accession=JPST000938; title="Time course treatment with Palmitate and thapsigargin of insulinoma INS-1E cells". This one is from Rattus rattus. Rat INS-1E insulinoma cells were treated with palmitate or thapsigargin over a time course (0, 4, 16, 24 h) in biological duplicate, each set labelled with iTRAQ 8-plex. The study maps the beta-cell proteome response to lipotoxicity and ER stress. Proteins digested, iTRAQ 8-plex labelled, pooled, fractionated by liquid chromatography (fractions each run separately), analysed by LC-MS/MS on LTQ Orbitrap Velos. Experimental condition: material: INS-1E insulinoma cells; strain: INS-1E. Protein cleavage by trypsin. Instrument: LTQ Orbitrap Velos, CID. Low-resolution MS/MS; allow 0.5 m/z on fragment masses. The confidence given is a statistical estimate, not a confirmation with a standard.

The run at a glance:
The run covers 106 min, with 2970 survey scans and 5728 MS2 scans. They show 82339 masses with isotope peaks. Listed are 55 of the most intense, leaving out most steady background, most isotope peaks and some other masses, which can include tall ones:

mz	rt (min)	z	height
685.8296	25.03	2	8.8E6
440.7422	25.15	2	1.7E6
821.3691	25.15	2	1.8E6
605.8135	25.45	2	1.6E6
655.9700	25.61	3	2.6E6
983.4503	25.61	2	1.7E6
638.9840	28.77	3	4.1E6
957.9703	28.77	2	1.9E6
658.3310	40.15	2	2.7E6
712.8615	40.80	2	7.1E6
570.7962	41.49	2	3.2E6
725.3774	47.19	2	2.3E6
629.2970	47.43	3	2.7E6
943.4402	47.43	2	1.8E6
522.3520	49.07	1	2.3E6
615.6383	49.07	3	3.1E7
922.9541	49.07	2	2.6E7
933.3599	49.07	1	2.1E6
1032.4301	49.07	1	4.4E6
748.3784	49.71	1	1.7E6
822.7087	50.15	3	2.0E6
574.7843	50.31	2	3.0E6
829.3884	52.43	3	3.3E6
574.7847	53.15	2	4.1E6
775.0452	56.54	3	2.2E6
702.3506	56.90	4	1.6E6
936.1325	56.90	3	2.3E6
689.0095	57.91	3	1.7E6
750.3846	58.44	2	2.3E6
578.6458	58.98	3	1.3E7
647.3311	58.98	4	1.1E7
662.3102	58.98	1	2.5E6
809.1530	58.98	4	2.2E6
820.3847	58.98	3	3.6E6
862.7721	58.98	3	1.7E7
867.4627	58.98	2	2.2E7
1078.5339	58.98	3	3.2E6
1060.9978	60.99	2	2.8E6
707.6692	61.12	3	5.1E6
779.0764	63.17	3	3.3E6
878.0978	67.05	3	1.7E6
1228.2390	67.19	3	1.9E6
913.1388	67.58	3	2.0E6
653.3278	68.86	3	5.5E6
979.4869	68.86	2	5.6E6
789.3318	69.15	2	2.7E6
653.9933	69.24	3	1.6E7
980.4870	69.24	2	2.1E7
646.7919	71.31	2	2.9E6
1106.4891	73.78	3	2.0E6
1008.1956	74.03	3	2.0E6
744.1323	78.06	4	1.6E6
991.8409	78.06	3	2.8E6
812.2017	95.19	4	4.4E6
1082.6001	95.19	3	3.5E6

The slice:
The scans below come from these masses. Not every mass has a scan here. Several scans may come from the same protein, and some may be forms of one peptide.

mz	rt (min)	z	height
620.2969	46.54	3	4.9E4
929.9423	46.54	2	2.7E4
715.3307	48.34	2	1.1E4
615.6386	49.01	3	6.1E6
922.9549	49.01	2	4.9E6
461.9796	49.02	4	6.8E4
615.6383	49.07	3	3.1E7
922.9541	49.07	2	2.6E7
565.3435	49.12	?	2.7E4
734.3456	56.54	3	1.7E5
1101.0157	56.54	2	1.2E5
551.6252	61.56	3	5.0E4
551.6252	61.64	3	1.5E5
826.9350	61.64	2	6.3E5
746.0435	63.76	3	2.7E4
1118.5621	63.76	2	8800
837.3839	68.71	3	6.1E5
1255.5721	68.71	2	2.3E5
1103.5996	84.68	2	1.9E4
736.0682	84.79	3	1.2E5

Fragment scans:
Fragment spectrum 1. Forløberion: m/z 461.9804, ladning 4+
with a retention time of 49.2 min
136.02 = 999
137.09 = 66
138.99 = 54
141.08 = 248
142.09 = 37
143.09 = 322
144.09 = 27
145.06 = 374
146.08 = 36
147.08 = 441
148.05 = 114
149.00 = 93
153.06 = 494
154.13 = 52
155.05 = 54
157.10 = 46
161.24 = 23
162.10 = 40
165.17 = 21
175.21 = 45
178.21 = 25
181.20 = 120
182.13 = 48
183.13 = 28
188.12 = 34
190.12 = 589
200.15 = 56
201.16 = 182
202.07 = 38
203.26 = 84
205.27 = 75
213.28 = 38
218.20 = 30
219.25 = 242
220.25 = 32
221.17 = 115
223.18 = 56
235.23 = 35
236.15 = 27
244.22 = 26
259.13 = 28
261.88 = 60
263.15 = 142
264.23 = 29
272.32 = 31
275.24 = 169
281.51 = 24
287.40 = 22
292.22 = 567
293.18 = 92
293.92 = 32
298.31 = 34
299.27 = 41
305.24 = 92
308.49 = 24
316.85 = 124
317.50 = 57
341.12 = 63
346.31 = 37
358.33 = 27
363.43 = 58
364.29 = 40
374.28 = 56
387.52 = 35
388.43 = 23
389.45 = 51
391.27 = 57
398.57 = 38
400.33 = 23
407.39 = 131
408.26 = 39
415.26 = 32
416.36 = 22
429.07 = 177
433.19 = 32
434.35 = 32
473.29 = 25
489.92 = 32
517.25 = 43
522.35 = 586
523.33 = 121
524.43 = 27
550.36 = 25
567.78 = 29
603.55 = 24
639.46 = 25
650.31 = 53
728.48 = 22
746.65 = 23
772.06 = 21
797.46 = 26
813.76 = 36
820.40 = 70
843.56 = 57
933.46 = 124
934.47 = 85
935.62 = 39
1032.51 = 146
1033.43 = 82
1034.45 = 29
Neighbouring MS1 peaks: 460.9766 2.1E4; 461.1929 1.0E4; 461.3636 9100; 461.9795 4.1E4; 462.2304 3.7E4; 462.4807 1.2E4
Proposed peptide: [+42.0106]-M[+15.9949]DDREDLVYQAK[+304.2054]
Confidence: 95%
Source protein: 14-3-3 protein epsilon (Ywhae, P62260, Rattus norvegicus)
Fragment annotation:
mz,ion
136.02,Imm-Y
190.12,b1
522.35,y2
153.06,b2^2
1032.51,b8
407.39,y4^2
933.46,b7
523.33,y2 13C
305.24,b2
934.47,b7 13C
1033.43,b8 13C
820.40,b6
162.10,a1

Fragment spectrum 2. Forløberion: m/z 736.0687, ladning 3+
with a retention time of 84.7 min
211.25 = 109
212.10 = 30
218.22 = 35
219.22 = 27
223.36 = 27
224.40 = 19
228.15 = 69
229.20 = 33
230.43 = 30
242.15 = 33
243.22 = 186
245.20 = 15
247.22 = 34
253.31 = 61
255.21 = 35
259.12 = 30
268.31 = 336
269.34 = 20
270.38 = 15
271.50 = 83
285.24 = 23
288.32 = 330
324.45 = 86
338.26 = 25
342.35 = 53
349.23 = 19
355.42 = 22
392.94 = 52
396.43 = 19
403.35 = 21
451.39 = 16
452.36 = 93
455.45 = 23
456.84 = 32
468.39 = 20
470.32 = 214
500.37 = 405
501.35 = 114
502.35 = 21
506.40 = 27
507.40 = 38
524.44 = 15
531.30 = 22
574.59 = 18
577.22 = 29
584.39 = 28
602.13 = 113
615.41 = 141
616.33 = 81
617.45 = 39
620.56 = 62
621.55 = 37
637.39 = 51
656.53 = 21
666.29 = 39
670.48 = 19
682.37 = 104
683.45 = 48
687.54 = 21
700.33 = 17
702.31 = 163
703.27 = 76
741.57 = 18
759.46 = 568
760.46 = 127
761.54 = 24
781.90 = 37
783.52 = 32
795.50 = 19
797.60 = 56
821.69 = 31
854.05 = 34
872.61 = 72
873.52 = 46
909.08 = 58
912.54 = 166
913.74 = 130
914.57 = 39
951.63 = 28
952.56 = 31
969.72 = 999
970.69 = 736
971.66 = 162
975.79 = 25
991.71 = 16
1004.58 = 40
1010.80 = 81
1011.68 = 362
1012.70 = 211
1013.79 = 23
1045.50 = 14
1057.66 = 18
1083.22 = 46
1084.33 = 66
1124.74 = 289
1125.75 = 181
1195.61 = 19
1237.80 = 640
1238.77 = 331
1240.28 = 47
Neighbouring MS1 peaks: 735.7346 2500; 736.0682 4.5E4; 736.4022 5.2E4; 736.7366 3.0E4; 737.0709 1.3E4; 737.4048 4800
Proposed peptide: [+304.2054]-DSYIEVLLPLGSDPDLR
Confidence: 99%
Source protein: Acyl-CoA thioesterase 9 (Acot9, F7ETS0, Rattus norvegicus)
Fragment annotation:
mz,ion
969.72,y9
970.69,y9 13C
1237.80,b8
759.46,y7
500.37,y4
1011.68,b6
1238.77,b8 13C
288.32,y2
1124.74,b7
1012.70,b6 13C
1125.75,b7 13C
912.54,b5
702.31,y6
615.41,y5
760.46,y7 13C
501.35,y4 13C
703.27,y6 13C
872.61,y8
873.52,y8 13C
507.40,b2
854.05,b13^2
783.52,b4
403.35,y3

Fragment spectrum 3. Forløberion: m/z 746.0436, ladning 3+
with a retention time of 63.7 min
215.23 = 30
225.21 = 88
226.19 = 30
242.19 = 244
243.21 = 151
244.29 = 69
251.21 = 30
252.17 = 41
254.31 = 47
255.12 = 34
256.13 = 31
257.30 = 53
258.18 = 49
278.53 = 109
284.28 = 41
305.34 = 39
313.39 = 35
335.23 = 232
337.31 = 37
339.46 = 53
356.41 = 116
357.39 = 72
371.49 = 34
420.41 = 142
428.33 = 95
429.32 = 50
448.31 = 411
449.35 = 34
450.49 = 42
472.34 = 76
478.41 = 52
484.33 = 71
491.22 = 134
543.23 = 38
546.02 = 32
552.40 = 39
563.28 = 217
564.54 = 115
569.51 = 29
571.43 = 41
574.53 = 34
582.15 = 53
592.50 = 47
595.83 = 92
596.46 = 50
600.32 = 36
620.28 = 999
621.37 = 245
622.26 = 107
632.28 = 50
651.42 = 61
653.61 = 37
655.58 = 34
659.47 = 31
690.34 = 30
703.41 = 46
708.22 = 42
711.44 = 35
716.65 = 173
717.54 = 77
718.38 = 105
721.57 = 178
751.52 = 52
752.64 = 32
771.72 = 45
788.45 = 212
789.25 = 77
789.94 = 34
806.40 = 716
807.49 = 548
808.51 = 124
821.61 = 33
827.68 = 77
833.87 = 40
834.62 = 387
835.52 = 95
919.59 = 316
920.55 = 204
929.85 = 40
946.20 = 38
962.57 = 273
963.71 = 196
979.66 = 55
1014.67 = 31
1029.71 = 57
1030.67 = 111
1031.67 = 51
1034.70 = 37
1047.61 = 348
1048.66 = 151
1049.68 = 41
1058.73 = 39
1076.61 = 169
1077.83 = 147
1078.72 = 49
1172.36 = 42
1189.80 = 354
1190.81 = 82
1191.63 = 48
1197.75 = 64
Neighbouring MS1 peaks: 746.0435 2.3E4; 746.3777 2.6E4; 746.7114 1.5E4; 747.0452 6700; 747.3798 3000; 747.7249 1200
Proposed peptide: [+304.2054]-DATEIQNIQIADGDIC[+57.0215]R
Confidence: 99%
Source protein: Vacuolar protein sorting-associated protein 26C (Vps26c, A0A8I6A9V7, Rattus norvegicus)
Fragment annotation:
mz,ion
620.28,y5
806.40,y7
448.31,y3
834.62,b5
1189.80,b8
1047.61,y9
919.59,y8
962.57,b6
621.37,y5 13C
335.23,y2
563.28,y4
788.45,y7-18
920.55,y8 13C
963.71,b6 13C
721.57,b4
1076.61,b7
1048.66,y9 13C
420.41,b1
491.22,b2
564.54,a3
718.38,y6-17
835.52,b5 13C
1190.81,b8 13C
592.50,b3
703.41,b4-18
449.35,y3 13C

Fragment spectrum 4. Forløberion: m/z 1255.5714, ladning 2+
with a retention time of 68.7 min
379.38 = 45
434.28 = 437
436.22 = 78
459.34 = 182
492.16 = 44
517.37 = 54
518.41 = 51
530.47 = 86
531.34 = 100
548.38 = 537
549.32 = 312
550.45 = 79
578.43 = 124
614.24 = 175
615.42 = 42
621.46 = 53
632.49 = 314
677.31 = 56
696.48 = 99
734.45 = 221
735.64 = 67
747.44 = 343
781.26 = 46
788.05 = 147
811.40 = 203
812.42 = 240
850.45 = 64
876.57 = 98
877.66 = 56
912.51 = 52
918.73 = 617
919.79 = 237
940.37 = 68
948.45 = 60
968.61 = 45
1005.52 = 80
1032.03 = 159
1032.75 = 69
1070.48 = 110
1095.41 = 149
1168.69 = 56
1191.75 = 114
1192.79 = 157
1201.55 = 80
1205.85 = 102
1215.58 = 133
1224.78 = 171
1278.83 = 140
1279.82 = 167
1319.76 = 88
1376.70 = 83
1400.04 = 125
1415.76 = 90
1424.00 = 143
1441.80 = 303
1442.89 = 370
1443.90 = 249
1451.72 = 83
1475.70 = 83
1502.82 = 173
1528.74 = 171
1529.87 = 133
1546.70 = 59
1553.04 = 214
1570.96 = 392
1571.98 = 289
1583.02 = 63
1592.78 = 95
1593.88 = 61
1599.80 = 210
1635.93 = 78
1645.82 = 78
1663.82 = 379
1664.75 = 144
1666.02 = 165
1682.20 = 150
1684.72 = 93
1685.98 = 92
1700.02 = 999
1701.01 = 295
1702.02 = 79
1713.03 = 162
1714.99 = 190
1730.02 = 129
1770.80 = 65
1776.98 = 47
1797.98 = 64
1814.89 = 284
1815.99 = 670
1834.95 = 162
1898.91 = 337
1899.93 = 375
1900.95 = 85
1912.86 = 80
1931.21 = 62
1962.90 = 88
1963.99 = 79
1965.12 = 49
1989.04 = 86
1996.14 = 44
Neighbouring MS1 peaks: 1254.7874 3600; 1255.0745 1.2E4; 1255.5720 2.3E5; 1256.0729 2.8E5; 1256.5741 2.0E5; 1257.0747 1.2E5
Proposed peptide: [+304.2054]-EM[+15.9949]DDEEYSC[+57.0215]IALGEPLYR
Confidence: 99%
Source protein: PRKCA-binding protein (Pick1, Q9EP80, Rattus norvegicus)
Fragment annotation:
mz,ion
1700.02,y14
918.73,y8
548.38,y4
434.28,b1
1570.96,y13
1663.82,b11
1441.80,y12
1701.01,y14 13C
1571.98,y13 13C
1814.89,y15
919.79,y8 13C
734.45,y6
811.40,b4
1664.75,b11 13C
1278.83,y11
1215.58,b7-17
1191.75,y10
531.34,y4-17
696.48,b3
1592.78,b10
1962.90,b14
530.47,y4-18
1912.86,y16-17
1963.99,b14 13C
1645.82,b11-18
940.37,b5
735.64,y6 13C
850.45,y14^2
1797.98,y15-17
1593.88,b10 13C
677.31,y5
912.51,a5
1776.98,b12

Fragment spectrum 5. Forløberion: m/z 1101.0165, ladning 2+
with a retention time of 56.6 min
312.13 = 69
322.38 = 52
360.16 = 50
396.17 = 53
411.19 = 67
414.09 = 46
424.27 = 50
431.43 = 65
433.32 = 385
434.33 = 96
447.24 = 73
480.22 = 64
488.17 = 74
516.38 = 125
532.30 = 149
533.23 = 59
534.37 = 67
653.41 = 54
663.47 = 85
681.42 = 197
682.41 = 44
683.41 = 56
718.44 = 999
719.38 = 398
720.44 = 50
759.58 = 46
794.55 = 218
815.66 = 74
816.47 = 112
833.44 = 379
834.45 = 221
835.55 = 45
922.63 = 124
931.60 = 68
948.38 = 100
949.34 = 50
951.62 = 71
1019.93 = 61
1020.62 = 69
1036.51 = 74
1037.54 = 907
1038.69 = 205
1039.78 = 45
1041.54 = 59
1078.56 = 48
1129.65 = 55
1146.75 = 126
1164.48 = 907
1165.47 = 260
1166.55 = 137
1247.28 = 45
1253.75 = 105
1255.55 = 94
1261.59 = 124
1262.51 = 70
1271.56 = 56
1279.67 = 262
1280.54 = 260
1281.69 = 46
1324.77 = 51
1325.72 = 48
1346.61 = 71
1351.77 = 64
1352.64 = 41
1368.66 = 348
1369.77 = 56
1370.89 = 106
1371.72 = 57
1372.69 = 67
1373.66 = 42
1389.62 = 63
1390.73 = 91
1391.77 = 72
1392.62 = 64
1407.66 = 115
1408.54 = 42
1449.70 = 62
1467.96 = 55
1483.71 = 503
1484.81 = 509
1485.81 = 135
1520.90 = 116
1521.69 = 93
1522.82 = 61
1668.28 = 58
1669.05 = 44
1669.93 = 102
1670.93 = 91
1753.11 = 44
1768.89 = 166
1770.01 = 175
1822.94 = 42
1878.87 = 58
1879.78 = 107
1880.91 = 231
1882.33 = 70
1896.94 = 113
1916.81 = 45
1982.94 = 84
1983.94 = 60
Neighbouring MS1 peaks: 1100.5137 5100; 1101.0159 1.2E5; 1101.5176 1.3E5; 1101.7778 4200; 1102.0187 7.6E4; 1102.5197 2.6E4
Proposed peptide: [+304.2054]-QTFLQDSEDDGETAAGGR
Confidence: 99%
Source protein: Protein IMPACT (Impact, Q5GFD9, Rattus norvegicus)
Fragment annotation:
mz,ion
718.44,y8
1164.48,y12
1037.54,b6
1484.81,b10 13C
1483.71,b10
719.38,y8 13C
433.32,b1
833.44,y9
1368.66,b9
1279.67,y13
1165.47,y12 13C
1280.54,y13 13C
794.55,b4
1038.69,b6 13C
681.42,b3
1770.01,y17 13C
1768.89,y17
532.30,y6
516.38,b2-18
922.63,b5
1261.59,y13-18
1407.66,y14
816.47,y9-17
1253.75,b8
1669.93,b12
948.38,y10
434.33,b1 13C
1670.93,b12 13C
663.47,b3-18
1020.62,b6-17
534.37,b2
431.43,y5
1351.77,b9-17
1389.62,y14-18
533.23,y6 13C
1369.77,b9 13C
653.41,a3
360.16,y4
949.34,y10 13C
682.41,b3 13C
1408.54,y14 13C
1352.64,b9-17 13C

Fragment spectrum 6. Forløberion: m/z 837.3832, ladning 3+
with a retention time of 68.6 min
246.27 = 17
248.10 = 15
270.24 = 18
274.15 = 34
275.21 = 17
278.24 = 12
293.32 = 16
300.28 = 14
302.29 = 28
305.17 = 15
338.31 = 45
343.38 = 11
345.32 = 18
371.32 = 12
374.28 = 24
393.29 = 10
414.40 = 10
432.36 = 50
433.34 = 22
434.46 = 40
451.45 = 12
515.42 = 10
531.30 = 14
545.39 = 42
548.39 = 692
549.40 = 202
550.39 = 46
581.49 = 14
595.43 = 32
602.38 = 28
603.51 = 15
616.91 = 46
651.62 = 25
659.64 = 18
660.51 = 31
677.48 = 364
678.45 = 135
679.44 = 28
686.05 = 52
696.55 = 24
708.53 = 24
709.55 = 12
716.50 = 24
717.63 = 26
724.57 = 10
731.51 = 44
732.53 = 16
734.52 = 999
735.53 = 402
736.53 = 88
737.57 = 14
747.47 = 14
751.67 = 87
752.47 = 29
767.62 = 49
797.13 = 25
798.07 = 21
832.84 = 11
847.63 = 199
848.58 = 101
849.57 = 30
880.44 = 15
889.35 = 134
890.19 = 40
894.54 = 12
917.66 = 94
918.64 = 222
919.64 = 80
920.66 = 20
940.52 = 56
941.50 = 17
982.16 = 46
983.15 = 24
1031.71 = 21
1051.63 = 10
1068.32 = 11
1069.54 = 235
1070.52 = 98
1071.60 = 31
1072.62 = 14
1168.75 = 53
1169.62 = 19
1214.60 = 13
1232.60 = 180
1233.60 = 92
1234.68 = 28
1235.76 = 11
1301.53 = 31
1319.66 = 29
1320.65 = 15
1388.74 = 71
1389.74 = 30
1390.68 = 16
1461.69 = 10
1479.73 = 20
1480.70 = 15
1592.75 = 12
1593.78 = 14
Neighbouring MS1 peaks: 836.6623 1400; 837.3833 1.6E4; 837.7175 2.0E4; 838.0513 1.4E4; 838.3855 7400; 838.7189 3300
The same neutral mass as scan 4, in a different charge state and at about the same time. Recurring here: scan 4's b1, b3, b5, b10, y4, y5, y6 and y8.
Proposed peptide: [+304.2054]-EM[+15.9949]DDEEYSC[+57.0215]IALGEPLYR
Confidence: 99%
Source protein: PRKCA-binding protein (Pick1, Q9EP80, Rattus norvegicus)
Fragment annotation:
mz,ion
734.52,y6
548.39,y4
735.53,y6 13C
677.48,y5
1069.54,b6
918.64,y8
549.40,y4 13C
847.63,y7
1232.60,b7
889.35,b12^2
848.58,y7 13C
1070.52,b6 13C
917.66,b13^2
1233.60,b7 13C
919.64,y8 13C
940.52,b5
1168.75,b17^2
982.16,b14^2
338.31,y2
731.51,b9-18^2
434.46,b1
1301.53,b8-18
1319.66,b8
797.13,b10^2
716.50,y6-18
696.55,b3
1031.71,y9
1479.73,b9
941.50,b5 13C
1320.65,b8 13C
1480.70,b9 13C
1593.78,b10 13C
1592.75,b10

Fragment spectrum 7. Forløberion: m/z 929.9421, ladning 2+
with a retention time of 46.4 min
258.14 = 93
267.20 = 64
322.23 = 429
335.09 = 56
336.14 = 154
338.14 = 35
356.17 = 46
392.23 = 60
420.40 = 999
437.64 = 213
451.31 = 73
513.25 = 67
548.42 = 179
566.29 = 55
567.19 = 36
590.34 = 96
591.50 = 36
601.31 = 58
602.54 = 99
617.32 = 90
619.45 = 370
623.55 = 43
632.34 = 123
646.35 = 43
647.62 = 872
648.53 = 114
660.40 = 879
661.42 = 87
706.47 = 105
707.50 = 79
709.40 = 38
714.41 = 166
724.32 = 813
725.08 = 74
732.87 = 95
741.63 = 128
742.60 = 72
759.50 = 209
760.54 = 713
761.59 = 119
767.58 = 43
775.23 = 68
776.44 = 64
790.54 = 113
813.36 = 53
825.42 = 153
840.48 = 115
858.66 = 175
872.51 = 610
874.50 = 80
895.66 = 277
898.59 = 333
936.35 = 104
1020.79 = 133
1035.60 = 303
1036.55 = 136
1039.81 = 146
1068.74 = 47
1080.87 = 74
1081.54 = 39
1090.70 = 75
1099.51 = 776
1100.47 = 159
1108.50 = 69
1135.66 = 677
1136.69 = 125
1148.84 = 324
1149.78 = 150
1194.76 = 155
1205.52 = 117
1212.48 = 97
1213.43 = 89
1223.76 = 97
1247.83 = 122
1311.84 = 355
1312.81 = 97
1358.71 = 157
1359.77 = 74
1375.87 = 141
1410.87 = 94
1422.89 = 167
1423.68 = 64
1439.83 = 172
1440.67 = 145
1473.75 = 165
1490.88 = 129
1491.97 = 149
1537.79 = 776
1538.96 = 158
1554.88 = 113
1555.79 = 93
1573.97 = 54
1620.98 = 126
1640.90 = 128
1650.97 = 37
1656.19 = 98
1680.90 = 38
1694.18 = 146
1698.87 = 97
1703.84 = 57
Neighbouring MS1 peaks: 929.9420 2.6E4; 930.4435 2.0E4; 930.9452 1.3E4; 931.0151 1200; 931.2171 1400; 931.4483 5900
Proposed peptide: [+304.2054]-DQVIYPDSAEDM[+15.9949]R
Confidence: 99%
Source protein: ATP-binding cassette sub-family D member 1 (Abcd1, D3ZHR2, Rattus norvegicus)
Fragment annotation:
mz,ion
420.40,b1
647.62,b3
724.32,y6
1099.51,y9
1537.79,b11
760.54,b4
1135.66,b7
322.23,y2
619.45,a3
1311.84,y11
895.66,a5
548.42,b2
1439.83,y12
1422.89,b10
1100.47,y9 13C
1538.96,b11 13C
1194.76,a8 or y10-18
1440.67,y12 13C
1020.79,b6
1136.69,b7 13C
761.59,b4 13C
648.53,b3 13C
706.47,y6-18
936.35,y8
1312.81,y11 13C
1212.48,y10
1213.43,y10 13C
392.23,a1
566.29,y4
1081.54,y9-18

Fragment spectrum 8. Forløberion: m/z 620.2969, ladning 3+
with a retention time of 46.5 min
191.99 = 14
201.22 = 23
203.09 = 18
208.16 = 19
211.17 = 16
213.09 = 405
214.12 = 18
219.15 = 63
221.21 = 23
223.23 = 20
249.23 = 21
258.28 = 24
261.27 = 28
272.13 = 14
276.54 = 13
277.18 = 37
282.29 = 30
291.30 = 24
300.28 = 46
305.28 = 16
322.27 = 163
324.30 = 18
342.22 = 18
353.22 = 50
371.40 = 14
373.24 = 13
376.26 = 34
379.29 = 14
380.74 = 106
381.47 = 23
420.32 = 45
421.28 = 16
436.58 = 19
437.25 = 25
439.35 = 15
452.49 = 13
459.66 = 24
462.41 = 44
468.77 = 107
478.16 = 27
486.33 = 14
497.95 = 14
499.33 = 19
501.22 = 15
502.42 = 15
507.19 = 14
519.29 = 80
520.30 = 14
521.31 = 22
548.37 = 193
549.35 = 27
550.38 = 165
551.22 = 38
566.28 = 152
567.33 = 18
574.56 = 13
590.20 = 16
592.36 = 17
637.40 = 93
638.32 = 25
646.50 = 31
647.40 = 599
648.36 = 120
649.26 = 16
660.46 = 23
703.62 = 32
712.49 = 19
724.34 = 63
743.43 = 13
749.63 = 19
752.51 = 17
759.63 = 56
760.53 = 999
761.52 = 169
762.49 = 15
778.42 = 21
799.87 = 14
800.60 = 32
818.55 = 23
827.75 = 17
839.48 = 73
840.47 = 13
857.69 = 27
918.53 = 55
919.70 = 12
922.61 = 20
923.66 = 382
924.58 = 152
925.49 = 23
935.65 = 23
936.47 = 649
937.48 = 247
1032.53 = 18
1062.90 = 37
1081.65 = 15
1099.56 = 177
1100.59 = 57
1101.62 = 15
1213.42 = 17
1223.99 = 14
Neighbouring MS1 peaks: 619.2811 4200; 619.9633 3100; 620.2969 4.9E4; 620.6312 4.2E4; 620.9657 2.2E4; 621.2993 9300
Same neutral mass as scan 7, at another charge and at about the same time. The peaks in common include scan 7's b2, b4, y2, y4, y6, y8 and y9.
Proposed peptide: [+304.2054]-DQVIYPDSAEDM[+15.9949]R
Confidence: 99%
Source protein: ATP-binding cassette sub-family D member 1 (Abcd1, D3ZHR2, Rattus norvegicus)
Fragment annotation:
mz,ion
760.53,b4
936.47,y8
647.40,b9^2 or b3
923.66,b5
937.48,y8 13C
548.37,b2
1099.56,y9
761.52,b4 13C
550.38,y9^2
322.27,y2
566.28,y4
924.58,b5 13C
468.77,y8^2
380.74,b4^2
637.40,y5
839.48,y7
219.15,y3^2
724.34,y6
1100.59,y9 13C
437.25,y3
638.32,y5 13C
567.33,y4 13C
840.47,y7 13C

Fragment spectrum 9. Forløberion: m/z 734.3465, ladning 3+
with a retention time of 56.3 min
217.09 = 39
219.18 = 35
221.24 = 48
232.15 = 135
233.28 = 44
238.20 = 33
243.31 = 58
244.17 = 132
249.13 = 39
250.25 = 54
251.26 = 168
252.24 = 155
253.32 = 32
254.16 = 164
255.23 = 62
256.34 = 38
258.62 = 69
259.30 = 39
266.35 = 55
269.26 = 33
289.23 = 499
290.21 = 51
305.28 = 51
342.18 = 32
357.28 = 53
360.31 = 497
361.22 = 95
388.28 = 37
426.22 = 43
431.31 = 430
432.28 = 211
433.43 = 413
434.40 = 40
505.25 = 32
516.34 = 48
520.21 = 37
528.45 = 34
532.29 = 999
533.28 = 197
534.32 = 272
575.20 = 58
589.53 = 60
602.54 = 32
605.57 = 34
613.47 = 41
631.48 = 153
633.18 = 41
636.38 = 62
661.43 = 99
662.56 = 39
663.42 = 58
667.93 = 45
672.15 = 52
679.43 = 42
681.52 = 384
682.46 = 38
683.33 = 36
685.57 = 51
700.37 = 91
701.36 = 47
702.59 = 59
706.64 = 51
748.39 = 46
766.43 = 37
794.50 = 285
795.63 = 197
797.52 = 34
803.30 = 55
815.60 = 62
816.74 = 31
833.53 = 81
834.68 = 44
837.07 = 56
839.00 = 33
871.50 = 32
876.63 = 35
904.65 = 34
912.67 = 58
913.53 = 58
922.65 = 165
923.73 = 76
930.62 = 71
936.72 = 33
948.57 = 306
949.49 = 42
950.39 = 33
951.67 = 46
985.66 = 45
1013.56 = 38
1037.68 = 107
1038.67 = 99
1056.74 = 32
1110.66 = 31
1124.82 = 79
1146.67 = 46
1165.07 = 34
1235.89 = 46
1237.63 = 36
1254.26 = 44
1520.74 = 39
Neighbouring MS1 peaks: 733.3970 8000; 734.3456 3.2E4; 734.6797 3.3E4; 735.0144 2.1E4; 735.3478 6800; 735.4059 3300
Same neutral mass as scan 5, in a different charge state and at about the same time. The peaks in common include that scan's b4, b5, b6, y4, y5, y6, y9 and y10.
Proposed peptide: [+304.2054]-QTFLQDSEDDGETAAGGR
Confidence: 99%
Source protein: Protein IMPACT (Impact, Q5GFD9, Rattus norvegicus)
Fragment annotation:
mz,ion
532.29,y6
289.23,y3
360.31,y4
431.31,y5
433.43,b1
681.52,b3
948.57,y10
794.50,b4
534.32,b2
533.28,y6 13C
922.65,b5
631.48,y13-18^2
232.15,y2
1037.68,b6
661.43,y7
361.22,y4 13C
700.37,y8-18
833.53,y9
1124.82,b7
923.73,b5 13C
701.36,y8-18 13C
985.66,b16^2
949.49,y10 13C
434.40,b1 13C
1520.74,y15
662.56,y7 13C
682.46,b3 13C
904.65,b5-18

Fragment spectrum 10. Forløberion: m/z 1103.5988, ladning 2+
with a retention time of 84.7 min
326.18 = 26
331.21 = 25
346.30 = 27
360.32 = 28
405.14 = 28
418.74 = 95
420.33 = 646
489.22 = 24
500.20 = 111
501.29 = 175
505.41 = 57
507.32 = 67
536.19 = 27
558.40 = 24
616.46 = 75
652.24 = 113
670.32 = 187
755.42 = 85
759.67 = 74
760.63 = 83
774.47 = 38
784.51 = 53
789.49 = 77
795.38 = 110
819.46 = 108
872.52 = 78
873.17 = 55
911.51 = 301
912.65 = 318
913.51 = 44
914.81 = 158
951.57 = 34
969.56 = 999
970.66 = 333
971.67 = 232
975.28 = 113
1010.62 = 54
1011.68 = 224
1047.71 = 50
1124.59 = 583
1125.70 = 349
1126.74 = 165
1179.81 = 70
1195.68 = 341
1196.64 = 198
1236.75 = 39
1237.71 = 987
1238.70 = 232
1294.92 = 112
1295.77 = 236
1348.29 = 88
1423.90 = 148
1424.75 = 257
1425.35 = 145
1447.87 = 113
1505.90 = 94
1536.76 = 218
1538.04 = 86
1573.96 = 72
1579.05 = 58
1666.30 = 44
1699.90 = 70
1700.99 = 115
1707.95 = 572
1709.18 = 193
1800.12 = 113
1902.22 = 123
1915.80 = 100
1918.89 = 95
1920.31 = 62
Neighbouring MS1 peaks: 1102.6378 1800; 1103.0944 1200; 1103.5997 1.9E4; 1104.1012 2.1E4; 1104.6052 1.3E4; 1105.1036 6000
The same neutral mass as scan 2, at another charge and at about the same time. Recurring here: that scan's b2, b5, b6, b7, b8, y4, y8 and y9.
Proposed peptide: [+304.2054]-DSYIEVLLPLGSDPDLR
Confidence: 99%
Source protein: Acyl-CoA thioesterase 9 (Acot9, F7ETS0, Rattus norvegicus)
Fragment annotation:
mz,ion
969.56,y9
1237.71,b8
420.33,b1
1124.59,b7
1125.70,b7 13C
1195.68,y11
970.66,y9 13C
912.65,b5
1238.70,b8 13C
1011.68,b6
1536.76,y14
1196.64,y11 13C
670.32,b3
1423.90,y13
652.24,b3-18
1447.87,b10
1294.92,y12
500.20,y4
1918.89,b15
755.42,a4
872.52,y8
1573.96,b12-18
1699.90,y15
507.32,b2
913.51,b5 13C
951.57,y9-18
489.22,b2-18

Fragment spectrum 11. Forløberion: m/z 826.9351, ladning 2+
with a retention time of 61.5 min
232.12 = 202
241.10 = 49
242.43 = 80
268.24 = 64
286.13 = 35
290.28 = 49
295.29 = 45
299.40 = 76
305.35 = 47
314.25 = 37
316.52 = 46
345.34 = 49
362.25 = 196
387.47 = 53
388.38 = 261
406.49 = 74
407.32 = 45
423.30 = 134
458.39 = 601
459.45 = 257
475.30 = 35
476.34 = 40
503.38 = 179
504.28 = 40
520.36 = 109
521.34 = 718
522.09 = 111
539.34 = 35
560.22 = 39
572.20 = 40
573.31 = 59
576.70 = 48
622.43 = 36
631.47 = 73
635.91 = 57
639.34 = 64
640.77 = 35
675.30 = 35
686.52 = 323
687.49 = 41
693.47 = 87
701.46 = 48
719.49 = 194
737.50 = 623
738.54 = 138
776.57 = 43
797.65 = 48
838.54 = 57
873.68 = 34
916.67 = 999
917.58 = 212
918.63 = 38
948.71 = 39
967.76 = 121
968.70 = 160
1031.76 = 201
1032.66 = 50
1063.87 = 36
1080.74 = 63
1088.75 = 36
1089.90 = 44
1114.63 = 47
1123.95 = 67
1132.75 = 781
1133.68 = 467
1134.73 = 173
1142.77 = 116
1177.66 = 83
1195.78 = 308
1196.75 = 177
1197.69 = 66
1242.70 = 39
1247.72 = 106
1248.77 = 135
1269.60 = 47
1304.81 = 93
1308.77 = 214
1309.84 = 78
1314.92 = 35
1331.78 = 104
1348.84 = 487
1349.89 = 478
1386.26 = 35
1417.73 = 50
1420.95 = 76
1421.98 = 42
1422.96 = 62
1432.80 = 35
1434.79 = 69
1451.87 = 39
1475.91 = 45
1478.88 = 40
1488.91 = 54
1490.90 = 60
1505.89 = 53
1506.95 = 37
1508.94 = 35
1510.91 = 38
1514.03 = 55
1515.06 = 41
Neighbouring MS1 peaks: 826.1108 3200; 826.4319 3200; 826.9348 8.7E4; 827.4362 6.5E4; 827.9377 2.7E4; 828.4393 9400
Proposed peptide: [+304.2054]-TDTDTELDLIGR
Confidence: 99%
Source protein: C-1-tetrahydrofolate synthase, cytoplasmic (Mthfd1, P27653, Rattus norvegicus)
Fragment annotation:
mz,ion
916.67,y8
1132.75,y10
521.34,b2
737.50,b4
458.39,y4
1133.68,y10 13C
686.52,y6
1195.78,b8
459.45,y4 13C
1308.77,b9
917.58,y8 13C
232.12,y2
1031.76,y9
719.49,b4-18
503.38,b2-18
1196.75,b8 13C
738.54,b4 13C
967.76,b6
1247.72,y11
1177.66,b8-18
1309.84,b9 13C
406.49,b1
1080.74,b7
573.31,y5
838.54,b5
1032.66,y9 13C
345.34,y3
797.65,y7-18
1114.63,y10-18
687.49,y6 13C
504.28,b2-18 13C
1478.88,b11
622.43,b3

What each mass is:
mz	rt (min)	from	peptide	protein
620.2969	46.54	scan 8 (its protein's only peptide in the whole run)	[+304.2054]-DQVIYPDSAEDM[+15.9949]R	Abcd1 (rests on one peptide)
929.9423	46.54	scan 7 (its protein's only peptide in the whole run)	[+304.2054]-DQVIYPDSAEDM[+15.9949]R	Abcd1 (rests on one peptide)
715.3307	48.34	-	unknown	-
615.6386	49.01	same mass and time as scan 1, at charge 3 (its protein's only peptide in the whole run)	[+42.0106]-M[+15.9949]DDREDLVYQAK[+304.2054]	Ywhae (rests on one peptide)
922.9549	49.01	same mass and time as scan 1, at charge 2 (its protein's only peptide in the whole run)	[+42.0106]-M[+15.9949]DDREDLVYQAK[+304.2054]	Ywhae (rests on one peptide)
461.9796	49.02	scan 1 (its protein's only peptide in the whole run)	[+42.0106]-M[+15.9949]DDREDLVYQAK[+304.2054]	Ywhae (rests on one peptide)
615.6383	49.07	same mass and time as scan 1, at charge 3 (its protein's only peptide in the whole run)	[+42.0106]-M[+15.9949]DDREDLVYQAK[+304.2054]	Ywhae (rests on one peptide)
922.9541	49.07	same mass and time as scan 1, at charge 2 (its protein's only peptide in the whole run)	[+42.0106]-M[+15.9949]DDREDLVYQAK[+304.2054]	Ywhae (rests on one peptide)
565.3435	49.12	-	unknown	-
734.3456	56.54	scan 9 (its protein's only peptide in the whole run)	[+304.2054]-QTFLQDSEDDGETAAGGR	Impact (rests on one peptide)
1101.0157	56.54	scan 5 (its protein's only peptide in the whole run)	[+304.2054]-QTFLQDSEDDGETAAGGR	Impact (rests on one peptide)
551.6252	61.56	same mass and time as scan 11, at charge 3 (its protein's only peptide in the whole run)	[+304.2054]-TDTDTELDLIGR	Mthfd1 (rests on one peptide)
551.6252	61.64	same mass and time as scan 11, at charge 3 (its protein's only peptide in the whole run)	[+304.2054]-TDTDTELDLIGR	Mthfd1 (rests on one peptide)
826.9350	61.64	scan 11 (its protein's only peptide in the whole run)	[+304.2054]-TDTDTELDLIGR	Mthfd1 (rests on one peptide)
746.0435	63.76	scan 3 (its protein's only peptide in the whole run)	[+304.2054]-DATEIQNIQIADGDIC[+57.0215]R	Vps26c (rests on one peptide)
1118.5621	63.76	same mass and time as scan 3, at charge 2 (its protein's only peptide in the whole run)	[+304.2054]-DATEIQNIQIADGDIC[+57.0215]R	Vps26c (rests on one peptide)
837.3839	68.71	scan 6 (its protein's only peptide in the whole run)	[+304.2054]-EM[+15.9949]DDEEYSC[+57.0215]IALGEPLYR	Pick1 (rests on one peptide)
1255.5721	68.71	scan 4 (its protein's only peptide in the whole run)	[+304.2054]-EM[+15.9949]DDEEYSC[+57.0215]IALGEPLYR	Pick1 (rests on one peptide)
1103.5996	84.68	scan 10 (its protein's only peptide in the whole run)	[+304.2054]-DSYIEVLLPLGSDPDLR	Acot9 (rests on one peptide)
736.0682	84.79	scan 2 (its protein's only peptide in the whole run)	[+304.2054]-DSYIEVLLPLGSDPDLR	Acot9 (rests on one peptide)